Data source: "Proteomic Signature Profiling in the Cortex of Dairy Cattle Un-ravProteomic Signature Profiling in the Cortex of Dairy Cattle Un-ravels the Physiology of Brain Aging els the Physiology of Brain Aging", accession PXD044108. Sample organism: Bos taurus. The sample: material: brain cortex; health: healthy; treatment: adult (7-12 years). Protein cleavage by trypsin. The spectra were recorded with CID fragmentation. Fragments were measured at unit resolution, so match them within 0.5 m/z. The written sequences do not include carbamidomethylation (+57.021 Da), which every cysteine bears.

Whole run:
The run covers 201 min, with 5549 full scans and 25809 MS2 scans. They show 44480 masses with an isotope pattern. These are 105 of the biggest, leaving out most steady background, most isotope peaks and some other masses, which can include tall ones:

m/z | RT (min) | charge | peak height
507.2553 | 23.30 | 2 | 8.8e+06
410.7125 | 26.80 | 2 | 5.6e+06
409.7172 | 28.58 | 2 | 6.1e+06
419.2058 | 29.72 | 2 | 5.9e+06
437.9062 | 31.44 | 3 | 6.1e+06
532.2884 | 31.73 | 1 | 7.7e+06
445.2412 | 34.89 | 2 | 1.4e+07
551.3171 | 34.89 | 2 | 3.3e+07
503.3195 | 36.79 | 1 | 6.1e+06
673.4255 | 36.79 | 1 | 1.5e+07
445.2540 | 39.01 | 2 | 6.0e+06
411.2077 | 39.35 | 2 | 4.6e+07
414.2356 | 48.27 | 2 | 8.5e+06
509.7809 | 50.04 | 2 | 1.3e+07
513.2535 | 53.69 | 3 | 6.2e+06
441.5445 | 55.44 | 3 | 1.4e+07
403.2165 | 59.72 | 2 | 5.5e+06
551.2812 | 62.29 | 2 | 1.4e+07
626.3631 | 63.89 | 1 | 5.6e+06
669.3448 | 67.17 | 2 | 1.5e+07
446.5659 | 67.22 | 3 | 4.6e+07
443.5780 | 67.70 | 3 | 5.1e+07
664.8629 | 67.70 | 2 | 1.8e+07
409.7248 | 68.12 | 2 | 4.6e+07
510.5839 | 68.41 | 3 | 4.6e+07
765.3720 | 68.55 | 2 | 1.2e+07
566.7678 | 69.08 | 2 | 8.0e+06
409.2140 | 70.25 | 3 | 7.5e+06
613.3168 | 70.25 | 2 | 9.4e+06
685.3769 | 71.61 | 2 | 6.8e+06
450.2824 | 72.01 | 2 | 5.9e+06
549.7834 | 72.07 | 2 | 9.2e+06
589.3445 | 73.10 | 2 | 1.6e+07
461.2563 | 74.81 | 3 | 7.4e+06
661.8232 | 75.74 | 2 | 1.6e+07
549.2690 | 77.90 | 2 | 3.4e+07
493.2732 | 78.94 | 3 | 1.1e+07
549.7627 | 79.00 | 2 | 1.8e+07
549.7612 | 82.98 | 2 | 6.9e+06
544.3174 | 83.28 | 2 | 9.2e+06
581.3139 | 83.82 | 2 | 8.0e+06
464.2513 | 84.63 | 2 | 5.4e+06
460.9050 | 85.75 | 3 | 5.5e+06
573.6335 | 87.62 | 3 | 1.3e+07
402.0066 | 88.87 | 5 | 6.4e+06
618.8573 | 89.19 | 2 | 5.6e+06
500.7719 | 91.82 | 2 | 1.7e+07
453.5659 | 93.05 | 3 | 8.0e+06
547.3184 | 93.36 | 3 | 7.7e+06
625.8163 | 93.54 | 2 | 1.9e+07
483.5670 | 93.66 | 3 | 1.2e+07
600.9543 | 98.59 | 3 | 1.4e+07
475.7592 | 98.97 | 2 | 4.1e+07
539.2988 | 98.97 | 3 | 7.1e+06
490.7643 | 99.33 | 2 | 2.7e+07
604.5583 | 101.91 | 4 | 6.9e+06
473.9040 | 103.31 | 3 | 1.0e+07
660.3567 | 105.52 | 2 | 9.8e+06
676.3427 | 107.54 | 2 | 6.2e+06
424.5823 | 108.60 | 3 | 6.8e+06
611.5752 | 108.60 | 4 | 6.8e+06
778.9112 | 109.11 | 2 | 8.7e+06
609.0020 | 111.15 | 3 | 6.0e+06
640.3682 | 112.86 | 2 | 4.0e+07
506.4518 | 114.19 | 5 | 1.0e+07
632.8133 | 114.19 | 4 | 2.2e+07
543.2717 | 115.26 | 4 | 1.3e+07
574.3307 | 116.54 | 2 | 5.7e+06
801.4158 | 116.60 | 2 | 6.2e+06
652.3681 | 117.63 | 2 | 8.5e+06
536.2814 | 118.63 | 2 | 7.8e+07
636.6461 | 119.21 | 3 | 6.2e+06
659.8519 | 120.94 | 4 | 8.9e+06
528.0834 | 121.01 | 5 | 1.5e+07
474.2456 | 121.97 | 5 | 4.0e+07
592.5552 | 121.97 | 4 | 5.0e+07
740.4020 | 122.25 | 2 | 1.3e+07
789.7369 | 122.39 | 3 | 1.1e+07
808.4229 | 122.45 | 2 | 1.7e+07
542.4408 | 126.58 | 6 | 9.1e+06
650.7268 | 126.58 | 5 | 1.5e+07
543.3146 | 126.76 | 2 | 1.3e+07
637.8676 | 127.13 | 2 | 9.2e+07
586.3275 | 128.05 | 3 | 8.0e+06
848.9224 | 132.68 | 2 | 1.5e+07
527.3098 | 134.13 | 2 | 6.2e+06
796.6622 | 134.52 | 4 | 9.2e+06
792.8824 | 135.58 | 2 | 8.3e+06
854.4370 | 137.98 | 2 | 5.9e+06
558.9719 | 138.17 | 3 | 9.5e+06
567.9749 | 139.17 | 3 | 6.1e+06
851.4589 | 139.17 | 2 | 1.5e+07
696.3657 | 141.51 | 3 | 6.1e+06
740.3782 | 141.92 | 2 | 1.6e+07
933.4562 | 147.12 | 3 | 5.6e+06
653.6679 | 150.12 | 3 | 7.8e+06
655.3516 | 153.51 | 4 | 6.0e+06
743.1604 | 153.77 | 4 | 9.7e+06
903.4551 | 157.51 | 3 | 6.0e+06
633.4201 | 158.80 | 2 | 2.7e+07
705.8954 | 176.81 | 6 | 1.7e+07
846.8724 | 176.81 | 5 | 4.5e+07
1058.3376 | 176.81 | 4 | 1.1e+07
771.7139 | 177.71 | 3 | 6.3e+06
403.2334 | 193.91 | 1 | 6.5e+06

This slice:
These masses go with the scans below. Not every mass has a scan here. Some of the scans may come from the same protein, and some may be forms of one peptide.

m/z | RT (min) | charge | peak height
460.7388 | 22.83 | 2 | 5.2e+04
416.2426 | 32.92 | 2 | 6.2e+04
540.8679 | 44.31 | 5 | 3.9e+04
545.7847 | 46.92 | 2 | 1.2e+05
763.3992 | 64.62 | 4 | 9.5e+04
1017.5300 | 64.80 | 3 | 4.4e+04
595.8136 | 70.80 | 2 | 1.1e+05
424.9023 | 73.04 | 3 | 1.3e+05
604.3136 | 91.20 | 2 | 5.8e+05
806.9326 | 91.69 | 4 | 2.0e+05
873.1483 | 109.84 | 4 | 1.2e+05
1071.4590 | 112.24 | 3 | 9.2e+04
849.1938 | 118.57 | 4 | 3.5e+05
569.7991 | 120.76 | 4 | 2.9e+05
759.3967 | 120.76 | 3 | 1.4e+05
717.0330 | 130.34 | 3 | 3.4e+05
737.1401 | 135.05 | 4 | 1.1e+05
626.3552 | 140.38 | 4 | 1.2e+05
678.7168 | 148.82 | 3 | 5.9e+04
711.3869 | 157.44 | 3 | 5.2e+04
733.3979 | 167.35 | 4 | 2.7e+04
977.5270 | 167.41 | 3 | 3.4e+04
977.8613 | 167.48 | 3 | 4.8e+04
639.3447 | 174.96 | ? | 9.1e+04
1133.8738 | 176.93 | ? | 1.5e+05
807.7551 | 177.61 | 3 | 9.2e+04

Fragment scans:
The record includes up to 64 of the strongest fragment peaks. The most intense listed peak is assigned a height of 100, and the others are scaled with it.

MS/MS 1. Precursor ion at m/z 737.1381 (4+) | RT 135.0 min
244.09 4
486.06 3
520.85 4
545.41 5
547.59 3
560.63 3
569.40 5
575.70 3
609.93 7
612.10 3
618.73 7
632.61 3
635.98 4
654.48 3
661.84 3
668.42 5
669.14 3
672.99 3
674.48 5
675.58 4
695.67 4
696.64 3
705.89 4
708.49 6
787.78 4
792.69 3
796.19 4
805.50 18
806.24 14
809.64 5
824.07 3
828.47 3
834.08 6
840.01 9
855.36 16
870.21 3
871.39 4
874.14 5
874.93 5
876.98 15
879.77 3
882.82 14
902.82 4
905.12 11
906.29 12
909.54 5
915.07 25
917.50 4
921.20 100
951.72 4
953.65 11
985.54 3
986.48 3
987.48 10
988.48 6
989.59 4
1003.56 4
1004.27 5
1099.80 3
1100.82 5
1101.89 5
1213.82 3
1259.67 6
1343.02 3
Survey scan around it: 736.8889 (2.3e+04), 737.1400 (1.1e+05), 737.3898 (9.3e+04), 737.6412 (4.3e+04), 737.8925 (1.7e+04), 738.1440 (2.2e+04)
Peak labels: y2 +PK (244.09); y14(2+) (805.50); y18(2+) (1003.56); y22(3+) (840.01); y23(3+) +Q (882.82); y24(3+) +D (921.20); y24-18(3+) (915.07)
Top hit: ALDQNMEHTPVVFEDVTLHQAVILPK via the M+1 peak 0.80; else ALDQNMEHTPVVFEDVTLHQ[Deamidated]AVILPK 0.05

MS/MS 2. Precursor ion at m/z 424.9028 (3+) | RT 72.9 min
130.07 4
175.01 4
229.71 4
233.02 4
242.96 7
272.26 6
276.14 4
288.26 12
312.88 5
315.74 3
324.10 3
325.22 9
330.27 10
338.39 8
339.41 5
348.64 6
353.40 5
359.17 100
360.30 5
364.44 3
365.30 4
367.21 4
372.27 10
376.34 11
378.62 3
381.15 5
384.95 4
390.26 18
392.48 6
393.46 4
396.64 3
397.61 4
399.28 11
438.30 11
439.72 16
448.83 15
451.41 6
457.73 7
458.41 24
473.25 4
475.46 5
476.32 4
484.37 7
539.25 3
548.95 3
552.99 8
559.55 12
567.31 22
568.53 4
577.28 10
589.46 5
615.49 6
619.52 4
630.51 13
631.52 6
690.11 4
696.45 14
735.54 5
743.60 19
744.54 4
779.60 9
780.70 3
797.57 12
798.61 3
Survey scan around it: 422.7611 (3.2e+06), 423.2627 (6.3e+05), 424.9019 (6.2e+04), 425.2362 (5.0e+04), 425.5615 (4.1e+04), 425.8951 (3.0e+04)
Peak labels: y2 +LR (288.26); y3 +A (359.17); y4 +V (458.41); y5 +T (559.55); b3-18 (325.22); b4-18 (438.30); b5-18 (567.31); b6-18 (696.45); b7-18(2+) (399.28); b8-18(2+) (448.83); y3 M+1 (360.30)
Top hit: EGRLEETVALR 0.99

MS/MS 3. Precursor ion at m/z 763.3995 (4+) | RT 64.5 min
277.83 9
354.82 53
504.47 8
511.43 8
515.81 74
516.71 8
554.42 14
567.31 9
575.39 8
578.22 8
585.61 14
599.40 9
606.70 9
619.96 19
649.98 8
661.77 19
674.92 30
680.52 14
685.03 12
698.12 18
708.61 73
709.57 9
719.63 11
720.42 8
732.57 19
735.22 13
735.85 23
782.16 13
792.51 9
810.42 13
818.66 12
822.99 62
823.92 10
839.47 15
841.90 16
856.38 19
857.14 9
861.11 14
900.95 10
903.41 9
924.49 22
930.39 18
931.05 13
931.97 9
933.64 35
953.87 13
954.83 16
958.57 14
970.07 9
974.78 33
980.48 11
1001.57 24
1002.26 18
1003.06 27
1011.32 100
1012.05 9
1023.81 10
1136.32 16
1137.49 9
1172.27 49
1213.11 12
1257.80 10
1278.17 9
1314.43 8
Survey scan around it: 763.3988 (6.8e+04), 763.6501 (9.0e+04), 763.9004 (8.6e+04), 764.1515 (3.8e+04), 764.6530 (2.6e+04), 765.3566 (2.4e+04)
Peak labels: y5 (554.42); y5(2+) (277.83); y7 +PG (708.61); y7(2+) (354.82); y9 +PQ (933.64); y10(2+) +P (515.81); y18(2+) (924.49); y25(3+) (822.99); y29(3+) (974.78); b8 (810.42); b16(2+) (841.90); b18(2+) +PQ (953.87); b20(2+) +GG (1011.32); b23(2+) +PPQ (1172.27); b5-18 (567.31); b20-18(2+) (1002.26); y7 M+1 (709.57)
Top hit: QISQQPAGPPAQQRPPPQGGPPQPGPGPQR 0.90

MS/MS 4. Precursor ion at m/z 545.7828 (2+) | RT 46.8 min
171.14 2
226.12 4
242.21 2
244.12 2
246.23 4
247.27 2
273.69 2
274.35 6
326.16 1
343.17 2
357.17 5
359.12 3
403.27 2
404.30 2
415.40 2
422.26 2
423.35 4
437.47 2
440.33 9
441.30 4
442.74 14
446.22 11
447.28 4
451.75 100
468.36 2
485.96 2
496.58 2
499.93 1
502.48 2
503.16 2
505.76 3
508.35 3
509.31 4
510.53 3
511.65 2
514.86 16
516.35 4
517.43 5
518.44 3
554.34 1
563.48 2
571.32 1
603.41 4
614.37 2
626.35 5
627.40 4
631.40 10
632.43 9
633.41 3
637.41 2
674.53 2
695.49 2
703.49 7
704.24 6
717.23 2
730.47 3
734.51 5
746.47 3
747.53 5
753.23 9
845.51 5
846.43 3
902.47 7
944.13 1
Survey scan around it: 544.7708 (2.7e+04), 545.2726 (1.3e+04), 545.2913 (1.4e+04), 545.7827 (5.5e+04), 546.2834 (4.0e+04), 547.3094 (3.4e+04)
Peak labels: y6 (734.51); y8 +PA (902.47); y8(2+) (451.75); y8-18(2+) (442.74); b5-18 (440.33)
Top hit: TSPATMQVQK 0.98

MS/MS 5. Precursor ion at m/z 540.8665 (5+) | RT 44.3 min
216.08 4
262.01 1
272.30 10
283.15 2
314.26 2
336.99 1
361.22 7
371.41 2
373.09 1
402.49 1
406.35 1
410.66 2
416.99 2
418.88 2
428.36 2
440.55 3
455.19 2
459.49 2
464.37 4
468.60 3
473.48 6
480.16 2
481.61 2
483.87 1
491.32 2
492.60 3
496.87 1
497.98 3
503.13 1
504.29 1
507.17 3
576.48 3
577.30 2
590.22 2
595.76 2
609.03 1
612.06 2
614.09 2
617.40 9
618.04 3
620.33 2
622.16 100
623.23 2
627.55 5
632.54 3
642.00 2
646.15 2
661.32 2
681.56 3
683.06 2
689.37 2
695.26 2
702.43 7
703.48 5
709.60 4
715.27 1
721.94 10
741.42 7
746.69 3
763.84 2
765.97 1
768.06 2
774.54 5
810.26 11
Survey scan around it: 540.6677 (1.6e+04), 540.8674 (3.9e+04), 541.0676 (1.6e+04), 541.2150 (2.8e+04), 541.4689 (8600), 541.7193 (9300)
Peak labels: y5 (627.55); y6 +N (741.42); y13(2+) (709.60); y20(3+) (721.94); b2 +SQ (216.08); b15(2+) (774.54); b16(2+) +A (810.26); b6-17 (617.40)
Top hit: SQPSHPSGHHETPPAAPDKNPQNIR via the M+1 peak 0.70; else SQPSHPSGHHETPPAAPDKN[Deamidated]PQNIR 0.10

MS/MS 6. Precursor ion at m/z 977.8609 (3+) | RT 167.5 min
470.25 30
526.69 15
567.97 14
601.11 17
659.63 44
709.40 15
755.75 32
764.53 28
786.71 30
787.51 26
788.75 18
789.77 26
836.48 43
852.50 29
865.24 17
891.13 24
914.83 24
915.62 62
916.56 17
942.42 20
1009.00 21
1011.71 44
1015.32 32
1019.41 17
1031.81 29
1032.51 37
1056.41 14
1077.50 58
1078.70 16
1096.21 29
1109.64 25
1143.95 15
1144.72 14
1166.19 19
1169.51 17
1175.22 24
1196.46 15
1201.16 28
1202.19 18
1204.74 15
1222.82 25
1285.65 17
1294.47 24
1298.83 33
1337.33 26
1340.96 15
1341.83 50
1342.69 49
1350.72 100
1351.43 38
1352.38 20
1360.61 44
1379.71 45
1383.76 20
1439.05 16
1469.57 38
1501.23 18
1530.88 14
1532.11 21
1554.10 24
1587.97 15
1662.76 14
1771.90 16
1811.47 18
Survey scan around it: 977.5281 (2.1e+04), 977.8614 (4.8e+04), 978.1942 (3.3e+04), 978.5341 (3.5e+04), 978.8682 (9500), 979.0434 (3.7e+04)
Peak labels: y6 (659.63); y8 +QQ (915.62); y15(2+) (786.71); b13 (1360.61); b14(2+) +G (709.40); b15 +I (1530.88); b16 +G (1587.97); b20(2+) (1009.00); b23(2+) +QQQ (1201.16); b25(2+) +EG (1294.47); b26(2+) +L (1350.72); b27(2+) +G (1379.71); y13-18 (1383.76); b8-17 (852.50); b26-18(2+) (1341.83); b9 or y20(2+) (1032.51); y8 M+1 (916.56)
Top hit: Q[Deamidated]IVEILTAYASAVGIGTTQVQQQEGLGR 0.45; else QIVEILTAYASAVGIGTTQVQ[Deamidated]QQEGLGR 0.15; else QIVEILTAYASAVGIGTTQ[Deamidated]VQQQEGLGR 0.05; else QIVEILTAYASAVGIGTTQVQQ[Deamidated]QEGLGR 0.05

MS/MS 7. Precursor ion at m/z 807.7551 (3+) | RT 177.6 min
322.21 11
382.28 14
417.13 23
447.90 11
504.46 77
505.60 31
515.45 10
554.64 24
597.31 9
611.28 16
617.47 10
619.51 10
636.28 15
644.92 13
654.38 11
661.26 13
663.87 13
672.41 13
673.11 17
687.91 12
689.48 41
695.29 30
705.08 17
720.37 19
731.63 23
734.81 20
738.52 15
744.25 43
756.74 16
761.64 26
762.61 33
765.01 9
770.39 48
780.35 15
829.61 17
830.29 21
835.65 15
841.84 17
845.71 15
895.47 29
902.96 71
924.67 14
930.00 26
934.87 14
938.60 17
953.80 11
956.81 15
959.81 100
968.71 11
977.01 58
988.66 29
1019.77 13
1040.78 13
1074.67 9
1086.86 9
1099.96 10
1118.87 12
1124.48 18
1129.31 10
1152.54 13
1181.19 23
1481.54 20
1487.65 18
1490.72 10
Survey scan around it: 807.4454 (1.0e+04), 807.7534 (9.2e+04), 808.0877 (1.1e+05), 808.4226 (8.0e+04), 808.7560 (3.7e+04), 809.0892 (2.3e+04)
Peak labels: y3 +QNR (417.13); y4 +S (504.46); y5 +L (617.47); y7 +AF (835.65); b6 (689.48); b12(2+) (695.29); b13 +V (1487.65); b13(2+) (744.25); b15(2+) +VA (829.61); b16(2+) +F (902.96); b17(2+) +L (959.81); b20(2+) +SQN (1124.48); b6-17 (672.41); y4 M+1 (505.60)
Top hit: LSLNCTQQALMQVVAFLSQNR 0.90

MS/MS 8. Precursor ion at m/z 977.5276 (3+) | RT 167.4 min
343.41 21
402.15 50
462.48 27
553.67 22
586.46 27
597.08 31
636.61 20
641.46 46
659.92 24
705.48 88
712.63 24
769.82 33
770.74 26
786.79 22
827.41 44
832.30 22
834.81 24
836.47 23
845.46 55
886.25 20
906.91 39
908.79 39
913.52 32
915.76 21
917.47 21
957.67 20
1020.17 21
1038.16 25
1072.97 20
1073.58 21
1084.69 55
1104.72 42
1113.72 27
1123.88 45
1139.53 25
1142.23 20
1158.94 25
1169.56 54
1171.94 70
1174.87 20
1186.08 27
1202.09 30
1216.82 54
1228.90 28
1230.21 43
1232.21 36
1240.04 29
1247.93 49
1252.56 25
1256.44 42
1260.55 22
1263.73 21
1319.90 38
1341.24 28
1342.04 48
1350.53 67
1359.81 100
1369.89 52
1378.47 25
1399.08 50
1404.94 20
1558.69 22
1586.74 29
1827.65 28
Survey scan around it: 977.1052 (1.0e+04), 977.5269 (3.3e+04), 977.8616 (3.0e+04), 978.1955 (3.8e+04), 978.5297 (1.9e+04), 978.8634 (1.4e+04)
Peak labels: y4 (402.15); y15(2+) (786.79); y23(2+) (1174.87); b12 (1260.55); b13 +V (1359.81); b16 +GIG (1586.74); b21(2+) (1072.97); b26(2+) (1350.53); b10-18 (1084.69); b18-18(2+) (886.25); b24-18(2+) (1256.44); b26-18(2+) (1341.24); b27-18(2+) (1369.89)
Top hit: QIVEILTAYASAVGIGTTQVQQQEGLGR 0.90

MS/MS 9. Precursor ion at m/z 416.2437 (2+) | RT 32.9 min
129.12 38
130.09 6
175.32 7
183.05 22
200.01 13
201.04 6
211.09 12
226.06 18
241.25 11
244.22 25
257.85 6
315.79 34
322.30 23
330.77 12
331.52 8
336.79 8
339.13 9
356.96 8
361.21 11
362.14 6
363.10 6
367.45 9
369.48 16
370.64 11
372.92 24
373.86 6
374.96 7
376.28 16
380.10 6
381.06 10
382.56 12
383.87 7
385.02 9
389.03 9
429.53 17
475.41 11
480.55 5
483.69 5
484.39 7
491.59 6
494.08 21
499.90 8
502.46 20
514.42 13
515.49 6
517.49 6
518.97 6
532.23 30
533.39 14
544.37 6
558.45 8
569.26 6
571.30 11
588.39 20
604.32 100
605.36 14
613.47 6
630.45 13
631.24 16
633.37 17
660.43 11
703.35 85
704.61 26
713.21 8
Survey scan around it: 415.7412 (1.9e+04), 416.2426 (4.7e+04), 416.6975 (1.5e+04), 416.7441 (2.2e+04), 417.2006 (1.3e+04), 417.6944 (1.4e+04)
Peak labels: y2 +PK (244.22); y4 +CI (517.49); y5 +S (604.32); y6 +V (703.35); b4 (475.41); b5 +I (588.39); y1-18 (129.12); b2-17 (211.09); b5-17 (571.30); y5 M+1 (605.36)
Top hit: KVSCIPK 0.99

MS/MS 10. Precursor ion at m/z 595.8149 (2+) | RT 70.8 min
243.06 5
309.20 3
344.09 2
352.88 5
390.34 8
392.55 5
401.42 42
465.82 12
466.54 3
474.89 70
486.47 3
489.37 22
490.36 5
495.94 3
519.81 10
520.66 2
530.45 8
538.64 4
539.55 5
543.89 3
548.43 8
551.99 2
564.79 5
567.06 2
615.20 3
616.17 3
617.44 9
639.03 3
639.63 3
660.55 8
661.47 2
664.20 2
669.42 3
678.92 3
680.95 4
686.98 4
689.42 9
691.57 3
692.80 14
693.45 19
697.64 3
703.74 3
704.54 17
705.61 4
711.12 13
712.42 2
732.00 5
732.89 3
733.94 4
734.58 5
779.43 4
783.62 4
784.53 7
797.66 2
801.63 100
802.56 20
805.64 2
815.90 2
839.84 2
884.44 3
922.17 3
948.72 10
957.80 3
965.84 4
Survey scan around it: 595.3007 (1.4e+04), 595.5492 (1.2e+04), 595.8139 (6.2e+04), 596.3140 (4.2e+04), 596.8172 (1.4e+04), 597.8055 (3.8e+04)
Peak labels: y4 (489.37); y5 +K (617.44); y6 +S (704.54); y7 +P (801.63); y8 +F (948.72); y8(2+) (474.89); y8-18(2+) (465.82); y9-18(2+) (530.45); y7(2+) or b7(2+) (401.42); y4 M+1 (490.36); y6 M+1 (705.61); y7 M+1 (802.56)
Top hit: [Acetyl]-AEFPSKVNTR 0.99

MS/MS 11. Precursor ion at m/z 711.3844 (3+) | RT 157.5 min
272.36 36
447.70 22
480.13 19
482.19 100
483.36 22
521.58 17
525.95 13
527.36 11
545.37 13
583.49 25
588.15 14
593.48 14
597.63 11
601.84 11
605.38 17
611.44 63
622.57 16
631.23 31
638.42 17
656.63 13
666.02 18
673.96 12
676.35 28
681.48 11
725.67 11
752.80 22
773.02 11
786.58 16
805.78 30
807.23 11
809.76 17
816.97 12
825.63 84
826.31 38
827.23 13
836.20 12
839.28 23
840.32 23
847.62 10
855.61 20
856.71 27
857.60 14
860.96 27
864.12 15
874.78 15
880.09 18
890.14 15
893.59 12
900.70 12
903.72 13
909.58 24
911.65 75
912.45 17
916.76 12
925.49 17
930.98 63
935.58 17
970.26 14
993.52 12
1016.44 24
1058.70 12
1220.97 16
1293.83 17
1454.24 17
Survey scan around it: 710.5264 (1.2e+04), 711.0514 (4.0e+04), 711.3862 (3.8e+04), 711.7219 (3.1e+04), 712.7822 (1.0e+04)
Peak labels: y2 +PR (272.36); y4 +PI (482.19); y5 +E (611.44); y6 +N (725.67); y7 +W (911.65); y8 +F (1058.70); b5 (597.63); b13(2+) (825.63); b15(2+) +PI (930.98); y5-18 (593.48); y7-18 (893.59); b16-18(2+) (970.26); y4 M+1 (483.36)
Top hit: KNQLLLEFSFWNEPIPR via the M+1 peak 0.95

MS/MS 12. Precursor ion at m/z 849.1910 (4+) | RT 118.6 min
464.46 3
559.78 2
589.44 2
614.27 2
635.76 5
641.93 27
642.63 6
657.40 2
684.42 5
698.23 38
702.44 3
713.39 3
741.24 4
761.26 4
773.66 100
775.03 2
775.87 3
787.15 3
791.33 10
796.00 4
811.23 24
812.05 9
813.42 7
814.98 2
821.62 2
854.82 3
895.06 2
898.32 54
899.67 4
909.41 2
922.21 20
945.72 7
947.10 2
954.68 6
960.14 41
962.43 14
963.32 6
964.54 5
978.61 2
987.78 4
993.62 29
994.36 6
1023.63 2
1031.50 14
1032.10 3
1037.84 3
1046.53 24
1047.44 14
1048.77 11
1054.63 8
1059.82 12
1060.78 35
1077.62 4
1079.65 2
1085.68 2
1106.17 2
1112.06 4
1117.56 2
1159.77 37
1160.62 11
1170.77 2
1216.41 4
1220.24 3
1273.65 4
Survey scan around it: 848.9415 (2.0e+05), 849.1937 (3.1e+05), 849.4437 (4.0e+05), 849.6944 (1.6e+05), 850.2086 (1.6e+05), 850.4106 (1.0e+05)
Peak labels: y5 (589.44); y8 +EVK (945.72); y9 +D (1060.78); y17(2+) (962.43); y19(2+) +PA (1046.53); y19(3+) (698.23); y21(2+) +PE (1159.77); y21(3+) (773.66); y22(3+) +L (811.23); y24(3+) +FN (898.32); y25(3+) +A (922.21); y28(3+) +LTN (1031.50); b7 (702.44); b20(2+) (1059.82); y29-18(3+) (1054.63); b7-18 (684.42); a10 (1048.77)
Top hit: SQSLTNAFNLPEPAPPRPSLSQ[Deamidated]DEVKAETIR 0.50; else SQSLTNAFNLPEPAPPR[Deamidated]PSLSQDEVKAETIR 0.30

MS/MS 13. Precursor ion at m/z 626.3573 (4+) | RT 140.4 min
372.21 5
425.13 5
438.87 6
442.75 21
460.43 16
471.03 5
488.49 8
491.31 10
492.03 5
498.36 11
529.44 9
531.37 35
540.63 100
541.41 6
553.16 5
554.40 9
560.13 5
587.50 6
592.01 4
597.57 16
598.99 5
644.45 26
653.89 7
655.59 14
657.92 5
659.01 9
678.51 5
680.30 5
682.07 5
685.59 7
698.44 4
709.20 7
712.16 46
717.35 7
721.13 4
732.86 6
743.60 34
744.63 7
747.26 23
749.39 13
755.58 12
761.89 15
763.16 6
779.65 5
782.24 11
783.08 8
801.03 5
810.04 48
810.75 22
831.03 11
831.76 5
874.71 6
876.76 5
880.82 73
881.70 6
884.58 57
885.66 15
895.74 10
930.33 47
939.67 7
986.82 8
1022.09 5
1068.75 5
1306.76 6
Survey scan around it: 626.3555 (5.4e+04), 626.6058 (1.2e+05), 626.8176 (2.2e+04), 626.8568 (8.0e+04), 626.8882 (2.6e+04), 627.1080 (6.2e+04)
Peak labels: y4 (460.43); y5 +A (531.37); y6 +L (644.45); y7 +V (743.60); y9 +PV (939.67); y10 +E (1068.75); y11(2+) +K (598.99); y12(2+) +L (655.59); y13(2+) +L (712.16); y14(2+) +V (761.89); y15(2+) +P (810.04); y15(3+) (540.63); y16(2+) +E (874.71); y18(3+) +PE (659.01); y20(3+) +RD (749.39); b4 (529.44); b6 +PE (755.58); b7 +E (884.58); b7(2+) (442.75); b8(2+) +P (491.31); b10(2+) +VL (597.57); b11 +L (1306.76); b11(2+) (653.89); b14(2+) +KEP (831.03); b15(2+) +V (880.82); b16(2+) +V (930.33); b17(2+) +L (986.82); b18(2+) +A (1022.09); y7 M+1 (744.63); b7 M+1 (885.66)
Top hit: AWRDPEEPVLLKEPVVLALAEK 0.99

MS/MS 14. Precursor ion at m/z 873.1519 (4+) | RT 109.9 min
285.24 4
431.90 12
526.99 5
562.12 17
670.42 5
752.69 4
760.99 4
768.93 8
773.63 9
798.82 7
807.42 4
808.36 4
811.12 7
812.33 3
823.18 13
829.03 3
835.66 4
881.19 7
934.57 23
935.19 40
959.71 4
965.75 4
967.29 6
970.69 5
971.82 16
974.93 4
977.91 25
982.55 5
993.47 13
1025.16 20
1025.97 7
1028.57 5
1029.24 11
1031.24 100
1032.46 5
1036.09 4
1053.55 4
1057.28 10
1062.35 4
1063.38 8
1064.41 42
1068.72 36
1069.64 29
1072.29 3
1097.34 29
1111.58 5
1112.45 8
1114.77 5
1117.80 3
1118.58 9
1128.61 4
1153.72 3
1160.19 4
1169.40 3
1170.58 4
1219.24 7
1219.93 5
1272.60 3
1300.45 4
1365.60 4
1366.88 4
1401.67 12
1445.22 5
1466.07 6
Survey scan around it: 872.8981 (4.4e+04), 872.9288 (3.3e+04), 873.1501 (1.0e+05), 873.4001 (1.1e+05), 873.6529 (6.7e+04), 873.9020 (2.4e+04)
Peak labels: y4 (562.12); y17(2+) (993.47); y18(2+) +A (1029.24); y25(2+) (1401.67); y25(3+) (935.19); y26(2+) +E (1466.07); y26(3+) (977.91); y27(3+) +C (1031.24); y28(3+) +V (1064.41); y29(3+) +V (1097.34); y26-18(3+) (971.82); y27-18(3+) (1025.16); b6-18 (670.42)
Top hit: VTVVCEPEDYAAVASEMQDSDSKDTSLETR[Deamidated]R 0.30; else VTVVCEPEDYAAVASEMQ[Deamidated]DSDSKDTSLETRR 0.20; else VTVVCEPEDYAAVASEMQDSDSKDTSLETRR via the M+1 peak 0.10

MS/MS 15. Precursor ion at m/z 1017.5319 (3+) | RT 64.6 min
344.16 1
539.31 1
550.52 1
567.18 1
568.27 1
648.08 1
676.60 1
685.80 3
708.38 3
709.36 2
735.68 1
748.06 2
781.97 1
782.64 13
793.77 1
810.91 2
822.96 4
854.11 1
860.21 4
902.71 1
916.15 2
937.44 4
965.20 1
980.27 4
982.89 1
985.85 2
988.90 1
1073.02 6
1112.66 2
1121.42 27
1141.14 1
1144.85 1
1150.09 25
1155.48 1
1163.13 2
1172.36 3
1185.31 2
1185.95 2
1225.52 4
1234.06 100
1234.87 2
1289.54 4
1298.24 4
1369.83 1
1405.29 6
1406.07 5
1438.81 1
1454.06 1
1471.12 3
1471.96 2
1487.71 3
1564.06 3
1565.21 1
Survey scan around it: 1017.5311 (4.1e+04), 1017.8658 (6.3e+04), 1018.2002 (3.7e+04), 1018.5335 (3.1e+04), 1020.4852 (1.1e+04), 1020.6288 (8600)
Same neutral mass as scan 3, at another charge and at about the same time. Shared peaks include that scan's b23(2+), y7 and y25(3+).
Peak labels: y7 (708.38); y16(2+) (782.64); y21(2+) (1073.02); y22(2+) +P (1121.42); y23(2+) +G (1150.09); y24(2+) +A (1185.31); y25(2+) +P (1234.06); y25(3+) (822.96); y28(2+) +SQQ (1405.29); y28(3+) (937.44); b14 (1487.71); b23(2+) (1172.36)
Top hit: QISQQPAGPPAQQRPPPQGGPPQPGPGPQR 0.90

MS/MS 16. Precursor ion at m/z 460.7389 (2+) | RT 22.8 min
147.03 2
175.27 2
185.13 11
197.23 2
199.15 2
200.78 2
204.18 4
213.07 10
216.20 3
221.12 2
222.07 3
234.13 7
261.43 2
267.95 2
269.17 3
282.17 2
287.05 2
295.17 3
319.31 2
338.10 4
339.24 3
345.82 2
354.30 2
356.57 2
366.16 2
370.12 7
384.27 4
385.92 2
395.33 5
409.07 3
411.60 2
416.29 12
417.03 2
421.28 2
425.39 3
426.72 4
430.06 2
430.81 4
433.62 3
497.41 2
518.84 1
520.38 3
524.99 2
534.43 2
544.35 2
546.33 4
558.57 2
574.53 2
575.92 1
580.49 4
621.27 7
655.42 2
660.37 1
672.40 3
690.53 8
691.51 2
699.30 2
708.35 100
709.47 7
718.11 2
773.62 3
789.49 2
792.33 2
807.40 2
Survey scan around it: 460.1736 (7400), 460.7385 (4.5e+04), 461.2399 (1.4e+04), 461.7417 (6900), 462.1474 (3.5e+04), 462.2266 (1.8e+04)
Peak labels: y2 +GK (204.18); y6 (621.27); y7 +S (708.35); y8 +V (807.40); b2 +LV (213.07); a2 (185.13); y7 M+1 (709.47)
Top hit: LVSSSQDGK 0.99

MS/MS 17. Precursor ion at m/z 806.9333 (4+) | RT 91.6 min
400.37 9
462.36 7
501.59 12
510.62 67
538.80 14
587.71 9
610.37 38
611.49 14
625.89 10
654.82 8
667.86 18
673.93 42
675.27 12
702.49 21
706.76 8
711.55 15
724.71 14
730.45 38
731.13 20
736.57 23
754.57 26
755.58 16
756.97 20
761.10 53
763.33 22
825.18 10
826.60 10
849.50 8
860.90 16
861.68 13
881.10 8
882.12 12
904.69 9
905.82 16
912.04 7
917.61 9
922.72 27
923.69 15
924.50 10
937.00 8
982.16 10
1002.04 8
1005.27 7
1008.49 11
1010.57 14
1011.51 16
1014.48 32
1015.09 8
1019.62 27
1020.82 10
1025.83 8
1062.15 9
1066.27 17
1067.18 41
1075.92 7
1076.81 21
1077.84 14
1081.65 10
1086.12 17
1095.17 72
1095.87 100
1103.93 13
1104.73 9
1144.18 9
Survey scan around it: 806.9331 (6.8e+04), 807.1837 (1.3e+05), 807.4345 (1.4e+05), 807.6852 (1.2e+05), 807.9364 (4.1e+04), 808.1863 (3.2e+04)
Peak labels: y3 +PQR (400.37); y5 +PL (610.37); y7 +GS (754.57); y9 +PA (922.72); y10 +P (1019.62); y10(2+) (510.62); y11 +G (1076.81); y9-18 (904.69); y5 M+1 (611.49); y7 M+1 (755.58); y9 M+1 (923.69); y10 M+1 (1020.82); y11 M+1 (1077.84)
Top hit: QGPPLQQRPTPQGQQHLSGLGPPAGSPLPQR 0.99

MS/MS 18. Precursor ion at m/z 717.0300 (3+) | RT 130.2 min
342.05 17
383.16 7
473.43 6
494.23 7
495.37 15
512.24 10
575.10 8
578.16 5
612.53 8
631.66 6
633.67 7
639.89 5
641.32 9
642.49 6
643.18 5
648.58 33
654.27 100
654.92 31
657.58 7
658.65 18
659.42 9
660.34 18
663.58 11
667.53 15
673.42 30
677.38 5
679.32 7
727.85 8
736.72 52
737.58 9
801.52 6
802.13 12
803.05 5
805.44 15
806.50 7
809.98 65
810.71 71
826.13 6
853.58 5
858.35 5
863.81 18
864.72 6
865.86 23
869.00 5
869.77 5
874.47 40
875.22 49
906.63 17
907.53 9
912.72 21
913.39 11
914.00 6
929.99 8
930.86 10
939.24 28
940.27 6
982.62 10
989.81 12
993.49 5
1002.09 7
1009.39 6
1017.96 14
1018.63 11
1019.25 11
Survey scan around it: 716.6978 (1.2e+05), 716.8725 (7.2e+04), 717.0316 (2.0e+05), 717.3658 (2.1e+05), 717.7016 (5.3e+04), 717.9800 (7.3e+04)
Peak labels: y4 (495.37); y5 +Y (658.65); y6 +F (805.44); y7 +T (906.63); y9(2+) +NQ (575.10); y10(2+) +I (631.66); y12(2+) +PL (736.72); y13(2+) +F (809.98); y14(2+) +E (874.47); y15(2+) +E (939.24); y16(2+) +T (989.81); y17(2+) +G (1017.96); b6 (677.38); y5-17 (641.32); b9-18 (982.62); b12-18(2+) (663.58); y6 M+1 (806.50); y7 M+1 (907.53)
Top hit: LGTEEFPLINQTFYPNHK via the M+1 peak 0.70; else LGTEEFPLIN[Deamidated]QTFYPNHK 0.10; else LGTEEFPLINQ[Deamidated]TFYPNHK 0.10

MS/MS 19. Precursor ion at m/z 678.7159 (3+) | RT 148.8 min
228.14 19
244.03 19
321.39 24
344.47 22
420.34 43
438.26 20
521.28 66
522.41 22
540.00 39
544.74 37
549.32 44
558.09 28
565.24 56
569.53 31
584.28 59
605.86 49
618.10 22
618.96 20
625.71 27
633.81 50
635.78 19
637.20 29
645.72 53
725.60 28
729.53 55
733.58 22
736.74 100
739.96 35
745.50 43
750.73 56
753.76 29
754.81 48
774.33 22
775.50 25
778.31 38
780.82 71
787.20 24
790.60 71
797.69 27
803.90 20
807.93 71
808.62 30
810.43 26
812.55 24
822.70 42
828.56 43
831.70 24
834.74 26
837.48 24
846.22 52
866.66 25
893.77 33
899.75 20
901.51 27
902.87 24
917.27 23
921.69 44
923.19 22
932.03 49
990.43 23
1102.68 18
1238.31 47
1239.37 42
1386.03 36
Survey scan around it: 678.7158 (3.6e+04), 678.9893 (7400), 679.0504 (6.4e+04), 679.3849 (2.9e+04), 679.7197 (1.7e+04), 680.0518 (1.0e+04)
Peak labels: y4 (420.34); y5 +T (521.28); y15(2+) (846.22); y16(2+) +I (902.87); b14(2+) (807.93); b17-18(2+) (921.69); y5 M+1 (522.41)
Top hit: TEILSLEKPLLLYTGMGR 0.90

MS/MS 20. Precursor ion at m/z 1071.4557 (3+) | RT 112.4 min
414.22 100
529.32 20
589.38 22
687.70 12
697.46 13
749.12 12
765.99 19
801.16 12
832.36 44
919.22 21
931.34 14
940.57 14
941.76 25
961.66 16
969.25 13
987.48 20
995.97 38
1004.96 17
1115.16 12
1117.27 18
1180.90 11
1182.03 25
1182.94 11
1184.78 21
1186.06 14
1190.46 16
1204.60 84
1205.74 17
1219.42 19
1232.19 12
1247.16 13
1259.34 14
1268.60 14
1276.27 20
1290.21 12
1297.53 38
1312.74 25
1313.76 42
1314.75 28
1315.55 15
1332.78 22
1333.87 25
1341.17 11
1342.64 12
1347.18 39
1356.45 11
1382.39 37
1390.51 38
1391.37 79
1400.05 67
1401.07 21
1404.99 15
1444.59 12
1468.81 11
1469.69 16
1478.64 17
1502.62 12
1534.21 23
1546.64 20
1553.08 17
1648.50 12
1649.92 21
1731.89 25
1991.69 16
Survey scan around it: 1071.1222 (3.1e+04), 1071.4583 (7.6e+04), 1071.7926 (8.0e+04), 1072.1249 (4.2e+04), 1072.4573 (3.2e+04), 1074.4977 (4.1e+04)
Peak labels: y4 (414.22); y5 +D (529.32); y8 +GDM (832.36); y9 +E (961.66); y11 +DQ (1204.60); y17(2+) (941.76); y22(2+) (1232.19); y23(2+) +M (1297.53); y24(2+) +V (1347.18); y25(2+) +D (1404.99); b13 (1502.62); b16(2+) +YTL (940.57); b17(2+) +Q[Deamidated] (1004.96); b21(2+) (1219.42); b23(2+) +DM (1342.64); b24(2+) +D (1400.05); b17-18(2+) (995.97); b20-18(2+) (1182.03); b24-18(2+) (1391.37); y11 M+1 (1205.74)
Top hit: QEFDVMEDHAQGDYTLQ[Deamidated]DQEGDMDPGLK 0.40; else QEFDVMEDHAQ[Deamidated]GDYTLQDQEGDMDPGLK 0.35

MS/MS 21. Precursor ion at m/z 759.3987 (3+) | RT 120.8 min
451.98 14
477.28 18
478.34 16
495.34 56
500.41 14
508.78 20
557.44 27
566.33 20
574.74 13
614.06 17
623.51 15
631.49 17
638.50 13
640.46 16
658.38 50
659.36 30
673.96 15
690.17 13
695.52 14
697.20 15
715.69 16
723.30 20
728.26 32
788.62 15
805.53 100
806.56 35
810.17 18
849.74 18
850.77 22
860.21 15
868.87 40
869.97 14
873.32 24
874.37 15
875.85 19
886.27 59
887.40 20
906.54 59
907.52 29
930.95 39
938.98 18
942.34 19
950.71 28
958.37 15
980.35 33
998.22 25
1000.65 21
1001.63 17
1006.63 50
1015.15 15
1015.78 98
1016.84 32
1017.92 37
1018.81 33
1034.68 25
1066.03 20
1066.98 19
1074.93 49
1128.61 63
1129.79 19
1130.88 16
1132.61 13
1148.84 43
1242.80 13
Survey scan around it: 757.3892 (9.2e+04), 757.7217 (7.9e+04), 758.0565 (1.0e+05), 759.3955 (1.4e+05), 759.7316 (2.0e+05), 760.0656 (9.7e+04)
Peak labels: y4 (495.34); y7 +TFY (906.54); y8 +Q (1034.68); y9 +N (1148.84); y9(2+) (574.74); y10(2+) +I (631.49); y15(2+) (938.98); y17(2+) +GT (1017.92); y18(2+) +L (1074.93); b8(2+) (451.98); b9 +L (1015.78); b10 +I (1128.61); b11 +N (1242.80); y4-18 (477.28); b6-18 or y5-18 (640.46); y5 or b6 (658.38); y6 or b7 (805.53); y13(2+) or b14(2+) (810.17); y7 M+1 (907.52); b9 M+1 (1016.84); b10 M+1 (1129.79)
Top hit: KLGTEEFPLINQTFYPNHK 0.99

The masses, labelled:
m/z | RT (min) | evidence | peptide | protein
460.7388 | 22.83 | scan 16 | LVSSSQDGK | GNB5
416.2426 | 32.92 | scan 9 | KVSCIPK | AKR1A1
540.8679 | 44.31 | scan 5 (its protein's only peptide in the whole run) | SQPSHPSGHHETPPAAPDKNPQNIR via the M+1 peak (uncertain) | CHL1, if the peptide is right (rests on one peptide)
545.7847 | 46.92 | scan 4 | TSPATMQVQK | MAPT
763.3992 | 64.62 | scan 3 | QISQQPAGPPAQQRPPPQGGPPQPGPGPQR | SYN1
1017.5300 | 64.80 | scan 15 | QISQQPAGPPAQQRPPPQGGPPQPGPGPQR | SYN1
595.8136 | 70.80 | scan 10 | [Acetyl]-AEFPSKVNTR | PLLP
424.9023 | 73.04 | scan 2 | EGRLEETVALR | PPP3CA
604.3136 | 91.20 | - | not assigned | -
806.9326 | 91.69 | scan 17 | QGPPLQQRPTPQGQQHLSGLGPPAGSPLPQR | SYN1
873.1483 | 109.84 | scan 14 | VTVVCEPEDYAAVASEMQDSDSKDTSLETR[Deamidated]R (only a guess) | ATIC, if the peptide is right
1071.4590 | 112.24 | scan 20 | QEFDVMEDHAQGDYTLQ[Deamidated]DQEGDMDPGLK (only a guess) | MAPT, if the peptide is right
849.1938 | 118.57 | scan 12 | SQSLTNAFNLPEPAPPRPSLSQ[Deamidated]DEVKAETIR (only a guess) | SYN1, if the peptide is right
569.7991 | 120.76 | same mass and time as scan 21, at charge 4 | KLGTEEFPLINQTFYPNHK | SYN1
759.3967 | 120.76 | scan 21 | KLGTEEFPLINQTFYPNHK | SYN1
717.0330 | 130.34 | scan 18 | LGTEEFPLINQTFYPNHK via the M+1 peak (modification uncertain) | SYN1
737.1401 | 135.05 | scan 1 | ALDQNMEHTPVVFEDVTLHQAVILPK via the M+1 peak (uncertain) | FASN
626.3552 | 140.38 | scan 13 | AWRDPEEPVLLKEPVVLALAEK | AKR1A1
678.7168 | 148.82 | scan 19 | TEILSLEKPLLLYTGMGR | NIF3L1
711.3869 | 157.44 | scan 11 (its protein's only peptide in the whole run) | KNQLLLEFSFWNEPIPR via the M+1 peak | NIPSNAP2 (rests on one peptide)
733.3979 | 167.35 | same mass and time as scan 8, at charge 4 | QIVEILTAYASAVGIGTTQVQQQEGLGR | IMMT
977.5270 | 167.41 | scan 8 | QIVEILTAYASAVGIGTTQVQQQEGLGR | IMMT
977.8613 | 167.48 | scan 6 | Q[Deamidated]IVEILTAYASAVGIGTTQVQQQEGLGR (only a guess) | IMMT, if the peptide is right
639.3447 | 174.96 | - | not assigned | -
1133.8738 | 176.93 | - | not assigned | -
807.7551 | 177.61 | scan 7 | LSLNCTQQALMQVVAFLSQNR | NIF3L1

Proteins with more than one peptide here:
- Scans 3, 15, 17, 18 and 21: 4 peptides of Synapsin-1 (SYN1, P17599). These scans cover residues 238-256 and 447-507 of its 706 residues. Scan 12 may belong here too.
- Scans 7 and 19: 2 peptides of NIF3-like protein 1 (NIF3L1, Q05B89). These scans cover residues 209-229 and 235-252 of its 377 residues.
- Scans 9 and 13: 2 peptides of Aldo-keto reductase family 1 member A1 (AKR1A1, Q3ZCJ2). These scans cover residues 219-240 and 257-263 of its 325 residues.